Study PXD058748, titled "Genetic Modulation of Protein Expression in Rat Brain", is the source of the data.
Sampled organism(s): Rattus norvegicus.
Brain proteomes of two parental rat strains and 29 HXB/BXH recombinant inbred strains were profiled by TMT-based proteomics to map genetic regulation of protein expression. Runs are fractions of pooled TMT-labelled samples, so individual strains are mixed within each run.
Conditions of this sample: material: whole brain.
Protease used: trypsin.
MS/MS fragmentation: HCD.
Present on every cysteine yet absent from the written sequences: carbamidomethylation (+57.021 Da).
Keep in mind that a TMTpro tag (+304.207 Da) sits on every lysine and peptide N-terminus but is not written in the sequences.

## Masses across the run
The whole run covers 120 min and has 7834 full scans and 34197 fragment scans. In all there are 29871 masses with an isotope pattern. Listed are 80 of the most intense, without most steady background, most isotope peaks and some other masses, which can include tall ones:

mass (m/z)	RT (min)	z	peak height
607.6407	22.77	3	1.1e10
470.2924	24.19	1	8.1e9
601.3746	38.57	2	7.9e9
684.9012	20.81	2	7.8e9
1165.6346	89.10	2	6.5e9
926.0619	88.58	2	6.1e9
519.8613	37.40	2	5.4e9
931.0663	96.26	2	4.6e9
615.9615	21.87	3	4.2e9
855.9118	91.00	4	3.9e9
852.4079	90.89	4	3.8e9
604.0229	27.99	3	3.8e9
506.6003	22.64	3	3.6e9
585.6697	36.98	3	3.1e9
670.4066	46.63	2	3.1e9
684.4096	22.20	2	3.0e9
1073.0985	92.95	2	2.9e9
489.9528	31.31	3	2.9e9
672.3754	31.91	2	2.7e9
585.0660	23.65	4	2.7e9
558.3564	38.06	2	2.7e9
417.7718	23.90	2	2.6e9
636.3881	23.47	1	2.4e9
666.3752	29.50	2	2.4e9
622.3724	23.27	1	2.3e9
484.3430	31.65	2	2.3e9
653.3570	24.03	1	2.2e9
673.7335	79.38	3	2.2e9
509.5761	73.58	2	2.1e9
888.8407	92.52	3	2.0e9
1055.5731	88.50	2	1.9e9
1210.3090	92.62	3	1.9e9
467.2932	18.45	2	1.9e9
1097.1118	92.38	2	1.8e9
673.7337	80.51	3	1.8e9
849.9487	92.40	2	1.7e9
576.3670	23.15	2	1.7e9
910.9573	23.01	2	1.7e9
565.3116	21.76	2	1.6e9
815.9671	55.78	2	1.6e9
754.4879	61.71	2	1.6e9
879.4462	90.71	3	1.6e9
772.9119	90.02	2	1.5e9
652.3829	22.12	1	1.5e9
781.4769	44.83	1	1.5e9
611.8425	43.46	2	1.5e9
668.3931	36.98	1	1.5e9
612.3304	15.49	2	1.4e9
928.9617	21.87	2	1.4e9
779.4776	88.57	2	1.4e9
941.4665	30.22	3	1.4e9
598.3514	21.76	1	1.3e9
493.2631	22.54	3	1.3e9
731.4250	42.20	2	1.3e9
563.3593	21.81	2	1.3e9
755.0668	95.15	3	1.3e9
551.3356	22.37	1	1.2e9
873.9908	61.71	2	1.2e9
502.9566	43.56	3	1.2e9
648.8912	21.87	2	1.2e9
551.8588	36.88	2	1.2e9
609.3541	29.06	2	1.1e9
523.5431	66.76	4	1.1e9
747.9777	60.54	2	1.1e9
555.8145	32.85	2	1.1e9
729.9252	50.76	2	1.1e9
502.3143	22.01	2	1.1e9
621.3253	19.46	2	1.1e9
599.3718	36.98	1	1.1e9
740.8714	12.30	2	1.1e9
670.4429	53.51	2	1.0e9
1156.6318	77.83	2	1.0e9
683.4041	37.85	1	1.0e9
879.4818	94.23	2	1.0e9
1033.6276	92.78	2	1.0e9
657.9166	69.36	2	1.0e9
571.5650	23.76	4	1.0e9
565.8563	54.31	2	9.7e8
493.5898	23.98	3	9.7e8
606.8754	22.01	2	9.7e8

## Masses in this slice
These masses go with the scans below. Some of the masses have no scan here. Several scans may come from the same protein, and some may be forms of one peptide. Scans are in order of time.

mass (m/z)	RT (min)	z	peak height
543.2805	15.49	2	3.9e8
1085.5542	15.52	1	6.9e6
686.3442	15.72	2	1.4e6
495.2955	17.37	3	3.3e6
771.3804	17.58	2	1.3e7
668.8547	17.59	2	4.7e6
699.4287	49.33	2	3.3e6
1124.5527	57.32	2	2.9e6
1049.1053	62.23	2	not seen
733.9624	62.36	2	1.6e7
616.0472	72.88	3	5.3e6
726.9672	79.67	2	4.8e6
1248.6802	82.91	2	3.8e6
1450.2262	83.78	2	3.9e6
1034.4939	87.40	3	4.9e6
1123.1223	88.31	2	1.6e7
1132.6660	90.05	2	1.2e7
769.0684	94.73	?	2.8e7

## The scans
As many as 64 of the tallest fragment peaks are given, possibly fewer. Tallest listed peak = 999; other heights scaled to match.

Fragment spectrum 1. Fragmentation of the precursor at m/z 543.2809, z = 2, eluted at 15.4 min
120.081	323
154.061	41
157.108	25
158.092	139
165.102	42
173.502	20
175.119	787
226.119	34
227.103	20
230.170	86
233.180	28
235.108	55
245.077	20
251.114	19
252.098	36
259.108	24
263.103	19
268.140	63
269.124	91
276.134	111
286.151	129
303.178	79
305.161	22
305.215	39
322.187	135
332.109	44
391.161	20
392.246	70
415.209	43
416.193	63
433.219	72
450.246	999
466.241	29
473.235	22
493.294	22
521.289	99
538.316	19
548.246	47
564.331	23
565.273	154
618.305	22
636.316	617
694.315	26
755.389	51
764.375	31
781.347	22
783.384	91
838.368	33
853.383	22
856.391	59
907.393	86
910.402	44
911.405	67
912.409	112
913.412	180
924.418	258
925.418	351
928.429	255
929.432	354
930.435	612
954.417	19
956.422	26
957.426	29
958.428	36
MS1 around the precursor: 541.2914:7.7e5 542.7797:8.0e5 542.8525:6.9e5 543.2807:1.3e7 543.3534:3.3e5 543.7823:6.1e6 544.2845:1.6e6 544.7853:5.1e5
Shortlist:
#1 GEEGSFR	strong
Peaks accounted for: y1 = 175.119, immonium F = 120.081, y1-NH3 = 158.092, y2 = 322.187, intact tag = 305.215, b5 = 764.375, y4 = 466.241, y1-H2O = 157.108, y2-NH3 = 305.161

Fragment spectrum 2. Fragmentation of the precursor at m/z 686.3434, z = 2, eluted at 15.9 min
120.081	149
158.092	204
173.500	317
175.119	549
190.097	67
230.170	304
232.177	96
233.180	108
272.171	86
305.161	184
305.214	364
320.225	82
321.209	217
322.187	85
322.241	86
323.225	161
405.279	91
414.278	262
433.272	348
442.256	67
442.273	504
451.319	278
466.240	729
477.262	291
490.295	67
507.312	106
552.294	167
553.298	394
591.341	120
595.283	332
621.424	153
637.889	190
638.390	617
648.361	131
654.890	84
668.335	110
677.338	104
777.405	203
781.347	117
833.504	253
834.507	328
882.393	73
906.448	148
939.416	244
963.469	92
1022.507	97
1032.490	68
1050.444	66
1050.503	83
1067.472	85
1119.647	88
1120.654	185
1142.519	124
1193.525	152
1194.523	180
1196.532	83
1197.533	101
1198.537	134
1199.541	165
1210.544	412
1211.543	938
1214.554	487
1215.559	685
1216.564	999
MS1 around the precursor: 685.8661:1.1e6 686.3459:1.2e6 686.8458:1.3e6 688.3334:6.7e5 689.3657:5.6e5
Against scan 1, this peptide measures about 286.12 Da heavier. The peaks in common include that scan's y1, y2 and y4. Shifted by that mass: that scan's b5 to 1050.503 (b8 here).
Shortlist:
#1 QGTGEEGSFR	very strong
Peaks accounted for: y4 = 466.240, y1 = 175.119, intact tag = 305.214, b1 = 433.272, y5 = 595.283, y9 = 939.416, y1-NH3 = 158.092, b5 = 777.405, y2-NH3 = 305.161, immonium F = 120.081, b6 = 906.448, b4 = 648.361, b3 = 591.341, y7 = 781.347, parent-H2O 2+ = 677.338, a8 = 1022.507, b7 = 963.469, a1 = 405.279, y2 = 322.187, b8 = 1050.503, y8 = 882.393, b8-H2O = 1032.490, b2 = 490.295

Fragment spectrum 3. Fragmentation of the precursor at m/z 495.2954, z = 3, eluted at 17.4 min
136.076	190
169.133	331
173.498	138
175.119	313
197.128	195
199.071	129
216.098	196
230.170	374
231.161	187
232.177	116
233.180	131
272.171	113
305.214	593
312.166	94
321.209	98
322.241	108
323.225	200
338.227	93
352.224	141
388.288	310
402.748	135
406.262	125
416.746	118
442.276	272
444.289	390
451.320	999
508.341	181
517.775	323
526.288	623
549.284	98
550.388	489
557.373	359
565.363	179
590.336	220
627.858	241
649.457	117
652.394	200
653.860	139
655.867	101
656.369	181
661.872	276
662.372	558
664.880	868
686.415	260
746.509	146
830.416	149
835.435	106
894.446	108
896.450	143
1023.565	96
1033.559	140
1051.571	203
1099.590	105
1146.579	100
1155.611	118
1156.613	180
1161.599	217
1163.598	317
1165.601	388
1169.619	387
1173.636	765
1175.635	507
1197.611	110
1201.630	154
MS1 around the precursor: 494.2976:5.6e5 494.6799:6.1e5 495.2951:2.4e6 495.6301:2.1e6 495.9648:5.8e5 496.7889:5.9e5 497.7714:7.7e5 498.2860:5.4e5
Shortlist:
#1 RLEESNK	strong
Peaks accounted for: y1 = 451.320, intact tag = 305.214, b2-NH3 = 557.373, b3-NH3 = 686.415, y3 = 652.394, b1 2+ = 231.161, y2 = 565.363, b3 2+ = 352.224, b6 = 1033.559, b4 2+ = 416.746, y6 = 1023.565

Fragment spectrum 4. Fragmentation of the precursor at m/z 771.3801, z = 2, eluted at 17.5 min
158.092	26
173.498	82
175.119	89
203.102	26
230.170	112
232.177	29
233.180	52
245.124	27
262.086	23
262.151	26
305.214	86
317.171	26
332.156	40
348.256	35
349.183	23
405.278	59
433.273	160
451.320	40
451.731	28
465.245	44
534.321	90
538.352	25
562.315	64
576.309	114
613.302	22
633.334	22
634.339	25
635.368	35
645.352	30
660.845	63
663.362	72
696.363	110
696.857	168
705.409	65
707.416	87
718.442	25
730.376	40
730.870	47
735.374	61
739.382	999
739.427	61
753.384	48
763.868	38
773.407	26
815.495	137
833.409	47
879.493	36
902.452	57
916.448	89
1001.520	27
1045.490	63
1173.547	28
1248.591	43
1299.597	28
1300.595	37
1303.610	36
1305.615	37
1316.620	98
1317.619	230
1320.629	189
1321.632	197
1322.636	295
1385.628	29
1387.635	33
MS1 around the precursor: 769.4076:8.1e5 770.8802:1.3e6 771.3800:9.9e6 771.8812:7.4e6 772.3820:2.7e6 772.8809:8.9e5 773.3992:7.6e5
Shortlist:
#1 QEM[Oxidation]QEVQSSR	strong
Peaks accounted for: parent-CH4SO 2+ = 739.382, b1 = 433.273, y5 = 576.309, a2 = 534.321, y8-CH4SO = 916.448, y1 = 175.119, intact tag = 305.214, b2 = 562.315, y9-CH4SO = 1045.490, a1 = 405.278, b5-CH4SO = 902.452, y7 = 833.409, y3-NH3 = 332.156, b3-CH4SO = 645.352, y2-NH3 = 245.124, b6-CH4SO = 1001.520, y2 = 262.151, b4-CH4SO = 773.407, y1-NH3 = 158.092, y3 = 349.183

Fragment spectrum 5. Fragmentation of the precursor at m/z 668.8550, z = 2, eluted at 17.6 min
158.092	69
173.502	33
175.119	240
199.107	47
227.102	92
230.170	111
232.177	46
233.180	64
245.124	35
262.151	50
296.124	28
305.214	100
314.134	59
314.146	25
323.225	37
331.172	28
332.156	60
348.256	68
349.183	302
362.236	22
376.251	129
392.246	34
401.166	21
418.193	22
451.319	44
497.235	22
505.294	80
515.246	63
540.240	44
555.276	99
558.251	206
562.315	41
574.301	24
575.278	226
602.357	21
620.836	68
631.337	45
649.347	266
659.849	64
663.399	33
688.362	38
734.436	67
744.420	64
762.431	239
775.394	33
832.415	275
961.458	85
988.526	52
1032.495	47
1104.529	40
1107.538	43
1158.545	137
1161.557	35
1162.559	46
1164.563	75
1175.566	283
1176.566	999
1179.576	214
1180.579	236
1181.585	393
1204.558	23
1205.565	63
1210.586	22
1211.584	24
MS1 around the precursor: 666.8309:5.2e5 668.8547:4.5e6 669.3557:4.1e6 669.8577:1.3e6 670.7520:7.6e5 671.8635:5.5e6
Shortlist:
#1 AEGSLPESSR	very strong
Peaks accounted for: y3 = 349.183, y8 = 832.415, b4 = 649.347, y1 = 175.119, b5 = 762.431, y5 = 575.278, y5-NH3 = 558.251, b1 = 376.251, intact tag = 305.214, internal-PE = 227.102, y9 = 961.458, b2 = 505.294, y1-NH3 = 158.092, a1 = 348.256, a5 = 734.436, b5-H2O = 744.420, parent-H2O 2+ = 659.849, y3-NH3 = 332.156, internal-PES = 314.134, b7 = 988.526, y2 = 262.151, internal-PE-CO = 199.107, b4-H2O = 631.337, b3 = 562.315, y6 = 688.362, y2-NH3 = 245.124, y7 = 775.394, internal-PES-H2O = 296.124, y3-H2O = 331.172, internal-PESS = 401.166

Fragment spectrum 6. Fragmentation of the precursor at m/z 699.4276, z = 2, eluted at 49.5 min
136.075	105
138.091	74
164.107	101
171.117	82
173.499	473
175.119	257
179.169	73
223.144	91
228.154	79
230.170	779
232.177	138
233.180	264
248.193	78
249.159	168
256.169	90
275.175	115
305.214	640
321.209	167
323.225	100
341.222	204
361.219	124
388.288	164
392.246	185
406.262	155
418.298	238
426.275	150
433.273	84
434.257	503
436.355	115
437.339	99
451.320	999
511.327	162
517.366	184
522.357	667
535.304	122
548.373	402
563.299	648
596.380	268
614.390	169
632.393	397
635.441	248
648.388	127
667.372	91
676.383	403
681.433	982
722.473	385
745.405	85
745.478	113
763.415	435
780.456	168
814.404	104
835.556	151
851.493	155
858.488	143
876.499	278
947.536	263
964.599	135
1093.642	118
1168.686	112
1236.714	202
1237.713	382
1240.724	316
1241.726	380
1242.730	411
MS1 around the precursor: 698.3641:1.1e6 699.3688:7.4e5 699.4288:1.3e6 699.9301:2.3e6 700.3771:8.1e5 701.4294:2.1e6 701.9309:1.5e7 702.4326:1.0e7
Shortlist:
#1 EEISLAK	very strong
Peaks accounted for: y1 = 451.320, y2 = 522.357, b2 = 563.299, intact tag = 305.214, b1 = 434.257, b4 = 763.415, b3 = 676.383, y4 = 722.473, b5 = 876.499, b6 = 947.536, y3 = 635.441, a1 = 406.262, y5 = 835.556, b5-H2O = 858.488, y6 = 964.599, a3 = 648.388, a2 = 535.304, b4-H2O = 745.405

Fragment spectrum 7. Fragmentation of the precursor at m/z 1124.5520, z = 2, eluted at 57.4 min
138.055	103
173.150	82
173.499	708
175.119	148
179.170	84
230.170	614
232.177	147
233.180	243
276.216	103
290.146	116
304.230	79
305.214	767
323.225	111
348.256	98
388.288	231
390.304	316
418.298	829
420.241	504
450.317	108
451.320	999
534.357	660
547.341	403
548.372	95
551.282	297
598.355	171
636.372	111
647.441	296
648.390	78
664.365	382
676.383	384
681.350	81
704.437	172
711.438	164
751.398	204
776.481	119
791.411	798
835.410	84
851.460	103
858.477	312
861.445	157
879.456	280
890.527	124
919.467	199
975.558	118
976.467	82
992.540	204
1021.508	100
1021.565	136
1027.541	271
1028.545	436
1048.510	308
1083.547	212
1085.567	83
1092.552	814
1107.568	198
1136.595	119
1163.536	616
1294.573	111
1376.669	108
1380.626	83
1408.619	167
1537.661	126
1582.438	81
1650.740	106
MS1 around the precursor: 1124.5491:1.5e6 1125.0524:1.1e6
Shortlist:
#1 LEEDQEDMNELM[Oxidation]K	very strong
Peaks accounted for: y1 = 451.320, b1 = 418.298, parent-CH4SO 2+ = 1092.552, b4 = 791.411, intact tag = 305.214, y2-CH4SO = 534.357, b7 = 1163.536, b2 = 547.341, b3 = 676.383, a1 = 390.304, b6 = 1048.510, y3-CH4SO = 647.441, b5 = 919.467, y2 = 598.355, b9 = 1408.619, y3 = 711.438, y6-CH4SO = 1021.565, b10 = 1537.661, y5-CH4SO = 890.527, y7-CH4SO = 1136.595, y4-CH4SO = 776.481, b8 = 1294.573, b11 = 1650.740, a9 = 1380.626, y6 = 1085.567, a3 = 648.390

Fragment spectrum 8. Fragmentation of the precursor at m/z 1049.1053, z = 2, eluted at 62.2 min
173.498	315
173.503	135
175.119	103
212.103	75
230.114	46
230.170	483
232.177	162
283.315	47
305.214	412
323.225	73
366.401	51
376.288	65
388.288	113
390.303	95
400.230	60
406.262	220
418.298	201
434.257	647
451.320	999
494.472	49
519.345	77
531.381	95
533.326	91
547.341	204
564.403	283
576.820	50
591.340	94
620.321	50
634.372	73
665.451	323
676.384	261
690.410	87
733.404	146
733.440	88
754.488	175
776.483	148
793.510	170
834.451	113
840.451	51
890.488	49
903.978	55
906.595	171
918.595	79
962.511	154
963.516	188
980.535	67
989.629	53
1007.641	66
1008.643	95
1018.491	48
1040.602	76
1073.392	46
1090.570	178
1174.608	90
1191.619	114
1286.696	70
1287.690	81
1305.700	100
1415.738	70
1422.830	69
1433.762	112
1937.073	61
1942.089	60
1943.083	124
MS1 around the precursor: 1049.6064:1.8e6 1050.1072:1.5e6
Shortlist:
#1 ELEGTQQTLQTIK	very strong
Peaks accounted for: y1 = 451.320, b1 = 434.257, intact tag = 305.214, y3 = 665.451, y2 = 564.403, b3 = 676.384, a1 = 406.262, b2 = 547.341, b7 = 1090.570, y5 = 906.595, y4 = 793.510, b6 = 962.511, y4-NH3 = 776.483, b4 = 733.404, b8 = 1191.619, b5 = 834.451, b9-H2O isotope = 1287.690, a2 = 519.345, internal-TQ-H2O = 212.103, b9-H2O = 1286.696, b10-NH3 = 1415.738, y6 = 1007.641, y6-H2O = 989.629, internal-TQ = 230.114

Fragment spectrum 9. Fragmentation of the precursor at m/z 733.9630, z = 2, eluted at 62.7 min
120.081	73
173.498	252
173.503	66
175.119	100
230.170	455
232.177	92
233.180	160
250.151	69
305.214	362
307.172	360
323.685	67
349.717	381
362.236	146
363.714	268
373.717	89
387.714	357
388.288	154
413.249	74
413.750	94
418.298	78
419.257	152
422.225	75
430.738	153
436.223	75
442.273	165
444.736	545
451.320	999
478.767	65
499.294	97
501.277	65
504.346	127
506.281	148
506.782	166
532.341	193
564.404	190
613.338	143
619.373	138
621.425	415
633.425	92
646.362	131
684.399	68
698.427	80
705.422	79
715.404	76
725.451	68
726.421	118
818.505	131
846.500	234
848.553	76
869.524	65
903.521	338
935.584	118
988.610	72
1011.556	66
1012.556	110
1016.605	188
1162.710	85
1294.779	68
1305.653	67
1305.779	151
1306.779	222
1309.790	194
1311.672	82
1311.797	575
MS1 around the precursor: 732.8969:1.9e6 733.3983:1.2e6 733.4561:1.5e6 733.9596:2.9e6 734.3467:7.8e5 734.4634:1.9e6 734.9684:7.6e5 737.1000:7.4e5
Shortlist:
#1 GGLSNLGIK	very strong
Peaks accounted for: y1 = 451.320, y3 = 621.425, intact tag = 305.214, b7 = 903.521, b6 = 846.500, b3 = 532.341, y2 = 564.404, b8 = 1016.605, b2 = 419.257, b1 = 362.236, b4 = 619.373, a6 = 818.505, a3 = 504.346, y6 = 935.584, y5 = 848.553, b5-H2O = 715.404, a8 = 988.610, parent-NH3 2+ = 725.451

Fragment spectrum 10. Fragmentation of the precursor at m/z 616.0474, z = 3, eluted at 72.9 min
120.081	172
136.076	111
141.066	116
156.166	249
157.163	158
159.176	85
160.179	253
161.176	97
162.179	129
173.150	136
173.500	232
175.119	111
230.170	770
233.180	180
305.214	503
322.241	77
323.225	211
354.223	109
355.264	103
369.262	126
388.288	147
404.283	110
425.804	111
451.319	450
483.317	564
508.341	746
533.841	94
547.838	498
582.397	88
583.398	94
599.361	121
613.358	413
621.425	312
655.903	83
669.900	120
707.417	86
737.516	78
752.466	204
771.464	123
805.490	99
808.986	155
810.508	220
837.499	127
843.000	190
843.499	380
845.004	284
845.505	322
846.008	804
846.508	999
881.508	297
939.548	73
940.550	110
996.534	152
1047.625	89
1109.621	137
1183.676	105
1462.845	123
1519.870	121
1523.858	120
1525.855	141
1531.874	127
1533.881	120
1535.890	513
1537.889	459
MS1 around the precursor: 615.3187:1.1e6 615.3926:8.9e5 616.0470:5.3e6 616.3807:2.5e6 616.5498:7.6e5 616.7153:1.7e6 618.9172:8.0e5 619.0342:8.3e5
Shortlist:
#1 KLDEMLGK	very strong
Peaks accounted for: y2 = 508.341, b3 2+ = 483.317, intact tag = 305.214, b4 2+ = 547.838, y1 = 451.319, b5 2+ = 613.358, y3 = 621.425, y5 = 881.508, y4 = 752.466, y6 = 996.534, y7 = 1109.621, b1 2+ = 369.262, b6 2+ = 669.900, b2 2+ = 425.804, b1 = 737.516

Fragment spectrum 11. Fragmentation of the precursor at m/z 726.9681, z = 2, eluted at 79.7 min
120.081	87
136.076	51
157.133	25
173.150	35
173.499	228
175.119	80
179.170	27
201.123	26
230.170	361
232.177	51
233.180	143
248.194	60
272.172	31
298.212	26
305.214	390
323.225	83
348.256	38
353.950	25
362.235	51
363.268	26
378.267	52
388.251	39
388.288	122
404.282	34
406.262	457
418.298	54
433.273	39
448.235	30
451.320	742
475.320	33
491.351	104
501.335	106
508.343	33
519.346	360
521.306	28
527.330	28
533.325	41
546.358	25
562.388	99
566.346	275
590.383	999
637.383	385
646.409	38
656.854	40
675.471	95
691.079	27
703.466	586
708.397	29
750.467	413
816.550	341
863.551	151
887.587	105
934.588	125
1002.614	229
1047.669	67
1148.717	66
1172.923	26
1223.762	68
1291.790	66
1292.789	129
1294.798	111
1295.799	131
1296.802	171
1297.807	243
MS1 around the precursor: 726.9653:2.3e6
Shortlist:
#1 TLAILADK	very strong
Peaks accounted for: b3 = 590.383, y1 = 451.320, b4 = 703.466, b1 = 406.262, y4 = 750.467, intact tag = 305.214, y3 = 637.383, b2 = 519.346, b5 = 816.550, y2 = 566.346, b7 = 1002.614, y5 = 863.551, y6 = 934.588, b2-H2O = 501.335, b6 = 887.587, a2 = 491.351, a3 = 562.388, a4 = 675.471, y7 = 1047.669, a1 = 378.267, internal-LAI = 298.212

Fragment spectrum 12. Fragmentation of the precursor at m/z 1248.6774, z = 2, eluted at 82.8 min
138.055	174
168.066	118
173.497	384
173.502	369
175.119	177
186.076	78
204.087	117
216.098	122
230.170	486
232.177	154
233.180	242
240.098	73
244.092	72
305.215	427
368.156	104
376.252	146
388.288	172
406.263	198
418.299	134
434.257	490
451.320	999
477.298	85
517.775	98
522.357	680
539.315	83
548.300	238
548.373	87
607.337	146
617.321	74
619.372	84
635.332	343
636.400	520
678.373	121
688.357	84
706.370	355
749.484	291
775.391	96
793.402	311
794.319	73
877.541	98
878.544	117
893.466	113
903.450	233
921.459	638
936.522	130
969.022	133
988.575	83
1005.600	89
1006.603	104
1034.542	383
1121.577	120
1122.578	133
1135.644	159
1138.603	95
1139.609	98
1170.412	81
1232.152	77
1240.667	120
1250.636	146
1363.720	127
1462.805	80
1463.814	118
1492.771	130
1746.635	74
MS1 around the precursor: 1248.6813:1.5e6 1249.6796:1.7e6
Shortlist:
#1 ENSASQISQLEQQLNAK	very strong
Peaks accounted for: y1 = 451.320, y2 = 522.357, b6 = 921.459, y3 = 636.400, b1 = 434.257, intact tag = 305.215, b7 = 1034.542, b4 = 706.370, b3 = 635.332, b5 = 793.402, y4 = 749.484, b2 = 548.300, b6-H2O = 903.450, a1 = 406.263, a3 = 607.337, b8 isotope = 1122.578, internal-SQ = 216.098, a4 = 678.373, b8 = 1121.577, y10 isotope = 1463.814, a6 = 893.466, y6 isotope = 1006.603, y5 = 877.541, b5-H2O = 775.391, y6 = 1005.600, b4-H2O = 688.357, y3-NH3 = 619.372, y6-NH3 = 988.575, y10 = 1462.805, b3-H2O = 617.321

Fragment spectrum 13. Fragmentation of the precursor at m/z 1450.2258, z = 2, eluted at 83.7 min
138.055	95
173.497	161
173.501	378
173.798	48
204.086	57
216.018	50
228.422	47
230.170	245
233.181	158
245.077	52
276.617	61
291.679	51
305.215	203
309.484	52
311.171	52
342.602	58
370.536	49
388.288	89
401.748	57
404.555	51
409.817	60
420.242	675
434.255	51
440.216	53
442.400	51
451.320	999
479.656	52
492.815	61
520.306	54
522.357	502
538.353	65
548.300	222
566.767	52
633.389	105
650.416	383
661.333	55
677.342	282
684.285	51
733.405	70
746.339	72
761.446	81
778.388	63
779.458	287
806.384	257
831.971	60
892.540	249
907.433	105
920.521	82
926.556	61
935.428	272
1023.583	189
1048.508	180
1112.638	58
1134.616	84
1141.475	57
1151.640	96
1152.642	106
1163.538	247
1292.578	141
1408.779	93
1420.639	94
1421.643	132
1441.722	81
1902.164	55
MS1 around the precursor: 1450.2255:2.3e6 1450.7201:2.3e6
Shortlist:
#1 DQEEELDEQAGSIQMLEQAK	very strong
Peaks accounted for: y1 = 451.320, b1 = 420.242, y2 = 522.357, y3 = 650.416, y4 = 779.458, b3 = 677.342, b5 = 935.428, b4 = 806.384, y5 = 892.540, b7 = 1163.538, b2 = 548.300, intact tag = 305.215, y6 = 1023.583, b6 = 1048.508, b8 = 1292.578, b9 isotope = 1421.643, y7 isotope = 1152.642, y3-NH3 = 633.389, a5 = 907.433, y7 = 1151.640, b9 = 1420.639, y10 = 1408.779, y7-NH3 = 1134.616, y4-H2O = 761.446, parent-NH3 2+ = 1441.722, a4 = 778.388, a2 = 520.306, internal-DE = 245.077

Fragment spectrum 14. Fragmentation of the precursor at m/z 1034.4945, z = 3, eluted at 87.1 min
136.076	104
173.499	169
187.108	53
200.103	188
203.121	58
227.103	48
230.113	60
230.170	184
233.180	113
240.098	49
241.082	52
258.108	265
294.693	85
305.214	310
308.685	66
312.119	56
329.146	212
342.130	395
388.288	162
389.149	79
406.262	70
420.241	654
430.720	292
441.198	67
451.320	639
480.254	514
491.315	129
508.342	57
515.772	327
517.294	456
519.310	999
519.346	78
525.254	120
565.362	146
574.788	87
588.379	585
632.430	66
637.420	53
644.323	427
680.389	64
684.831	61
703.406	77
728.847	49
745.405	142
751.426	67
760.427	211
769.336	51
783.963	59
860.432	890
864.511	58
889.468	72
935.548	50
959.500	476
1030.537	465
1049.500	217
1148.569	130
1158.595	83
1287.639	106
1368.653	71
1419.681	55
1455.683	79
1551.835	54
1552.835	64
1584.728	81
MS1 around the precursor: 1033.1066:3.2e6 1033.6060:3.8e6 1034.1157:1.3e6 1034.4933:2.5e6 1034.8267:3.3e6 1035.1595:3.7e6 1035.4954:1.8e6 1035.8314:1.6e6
Shortlist:
#1 DVPEDVAQEMVESGYVCEGDHK	very strong
Peaks accounted for: b2 = 519.310, b5 = 860.432, b1 = 420.241, y1 = 451.320, y2 = 588.379, b6 = 959.500, b7 = 1030.537, internal-PED = 342.130, intact tag = 305.214, internal-QE = 258.108, y6 = 1049.500, internal-AQE = 329.146, y4 = 760.427, internal-AQ = 200.103, b4 = 745.405, y7 = 1148.569, a2 = 491.315, y6 2+ = 525.254, b9 = 1287.639, immonium Y = 136.076, y7 2+ = 574.788, y2 2+ = 294.693, b8 = 1158.595, y11 = 1584.728, internal-QEM = 389.149, y10 = 1455.683, y3 = 703.406, y5 = 889.468, y9 = 1368.653, internal-VPED = 441.198, y9 2+ = 684.831, internal-QE-CO = 230.113, internal-QE-H2O = 240.098, internal-PE = 227.103

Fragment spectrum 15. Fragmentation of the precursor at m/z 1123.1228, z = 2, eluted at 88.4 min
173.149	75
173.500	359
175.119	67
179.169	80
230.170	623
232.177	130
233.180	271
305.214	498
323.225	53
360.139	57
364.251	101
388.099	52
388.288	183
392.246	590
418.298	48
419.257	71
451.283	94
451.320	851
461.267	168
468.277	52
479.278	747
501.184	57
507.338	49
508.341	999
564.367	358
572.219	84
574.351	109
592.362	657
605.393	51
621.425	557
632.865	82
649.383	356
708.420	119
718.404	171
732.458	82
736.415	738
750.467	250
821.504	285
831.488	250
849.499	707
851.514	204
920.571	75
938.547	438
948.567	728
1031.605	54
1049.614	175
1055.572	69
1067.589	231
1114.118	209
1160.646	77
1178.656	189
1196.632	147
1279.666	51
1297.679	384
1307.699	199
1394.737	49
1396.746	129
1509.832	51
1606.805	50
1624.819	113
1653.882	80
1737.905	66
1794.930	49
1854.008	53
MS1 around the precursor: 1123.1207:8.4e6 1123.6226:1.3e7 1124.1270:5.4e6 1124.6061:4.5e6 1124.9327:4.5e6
Shortlist:
#1 SSIGSLVTEESTELGK	very strong
Peaks accounted for: y2 = 508.341, y1 = 451.320, b2 = 479.278, b5 = 736.415, b7 = 948.567, b6 = 849.499, b3 = 592.362, b1 = 392.246, y3 = 621.425, intact tag = 305.214, y6 = 938.547, y9 = 1297.679, a3 = 564.367, b4 = 649.383, a6 = 821.504, y4 = 750.467, b6-H2O = 831.488, y7 = 1067.589, parent-H2O 2+ = 1114.118, y5 = 851.514, b10 = 1307.699, b9 = 1178.656, b8 = 1049.614, b5-H2O = 718.404, b2-H2O = 461.267, y8 = 1196.632, y10 = 1396.746, a5 = 708.420, b13 = 1624.819, b3-H2O = 574.351, a1 = 364.251, a2 = 451.283, y4-H2O = 732.458, y13 = 1653.882, b9-H2O = 1160.646, a7 = 920.571, b14 = 1737.905, internal-TEE = 360.139, b8-H2O = 1031.605, y15 = 1854.008, y9-H2O = 1279.666, y11 = 1509.832, b13-H2O = 1606.805, b11 = 1394.737, b15 = 1794.930

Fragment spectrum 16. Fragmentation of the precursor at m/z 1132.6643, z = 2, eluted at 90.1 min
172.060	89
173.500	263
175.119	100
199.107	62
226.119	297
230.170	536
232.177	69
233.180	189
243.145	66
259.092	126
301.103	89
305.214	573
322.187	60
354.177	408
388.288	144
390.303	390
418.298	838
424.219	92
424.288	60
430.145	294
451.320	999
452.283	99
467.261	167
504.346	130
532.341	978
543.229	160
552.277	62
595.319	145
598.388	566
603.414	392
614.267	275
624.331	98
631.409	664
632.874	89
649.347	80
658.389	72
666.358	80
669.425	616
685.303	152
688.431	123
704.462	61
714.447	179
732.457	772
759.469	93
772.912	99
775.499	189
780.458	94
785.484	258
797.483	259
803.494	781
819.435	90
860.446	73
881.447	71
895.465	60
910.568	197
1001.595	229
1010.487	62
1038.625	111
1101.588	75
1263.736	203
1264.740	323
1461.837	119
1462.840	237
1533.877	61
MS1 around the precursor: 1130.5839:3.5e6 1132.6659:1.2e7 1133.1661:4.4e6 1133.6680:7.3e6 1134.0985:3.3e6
Shortlist:
#1 LNVTAPTPQQLQAFK	very strong
Peaks accounted for: y1 = 451.320, b2 = 532.341, b1 = 418.298, b5 = 803.494, b4 = 732.457, b3 = 631.409, y3 = 669.425, intact tag = 305.214, y2 = 598.388, internal-PQQ = 354.177, a3 = 603.414, a1 = 390.303, internal-PQ = 226.119, y4 = 797.483, b5-H2O = 785.484, b7 = 1001.595, y8 = 1263.736, y5 = 910.568, a5 = 775.499, b4-H2O = 714.447, internal-PQQL = 467.261, internal-PQQLQ = 595.319, a2 = 504.346, y10 = 1461.837, y6 = 1038.625, y4-NH3 = 780.458, internal-PTPQ = 424.219, internal-PQQLQA = 666.358, internal-PT = 199.107, internal-PTPQQ = 552.277, a4 = 704.462

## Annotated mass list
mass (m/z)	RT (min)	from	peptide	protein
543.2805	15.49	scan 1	GEEGSFR	Myo18a
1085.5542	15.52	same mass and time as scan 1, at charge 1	GEEGSFR	Myo18a
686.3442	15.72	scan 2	QGTGEEGSFR	a variant or close relative of Myo18a
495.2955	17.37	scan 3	RLEESNK	Golga3
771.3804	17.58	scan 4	QEM[Oxidation]QEVQSSR	Hnrnpa2b1
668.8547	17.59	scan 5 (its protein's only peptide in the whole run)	AEGSLPESSR	Ace (rests on one peptide)
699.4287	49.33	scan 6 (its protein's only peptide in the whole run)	EEISLAK	Dido1 (rests on one peptide)
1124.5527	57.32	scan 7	LEEDQEDMNELM[Oxidation]K	Myo18a
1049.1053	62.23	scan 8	ELEGTQQTLQTIK	Golga3
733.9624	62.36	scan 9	GGLSNLGIK	Trappc6b
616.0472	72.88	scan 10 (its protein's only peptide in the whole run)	KLDEMLGK	Smim12 (rests on one peptide)
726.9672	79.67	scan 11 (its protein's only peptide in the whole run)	TLAILADK	Inpp4a (rests on one peptide)
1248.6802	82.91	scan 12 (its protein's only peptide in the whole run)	ENSASQISQLEQQLNAK	Cux1 (rests on one peptide)
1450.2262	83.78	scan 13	DQEEELDEQAGSIQMLEQAK	Myo18a
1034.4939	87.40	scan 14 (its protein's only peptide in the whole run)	DVPEDVAQEMVESGYVCEGDHK	Wnk1 (rests on one peptide)
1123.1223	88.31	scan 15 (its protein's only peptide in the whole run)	SSIGSLVTEESTELGK	Sphkap (rests on one peptide)
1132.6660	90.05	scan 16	LNVTAPTPQQLQAFK	Braf
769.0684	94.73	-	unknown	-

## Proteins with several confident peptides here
- Scans 1, 2, 7 and 13: 4 peptides of Unconventional myosin-XVIIIa (Myo18a, D3ZFD0) or of its close relatives.
- Scans 3 and 8: 2 peptides of Golgin A3 (Golga3, D3ZLD5). These scans cover residues 1098-1104 and 1313-1325 of its 1487 residues.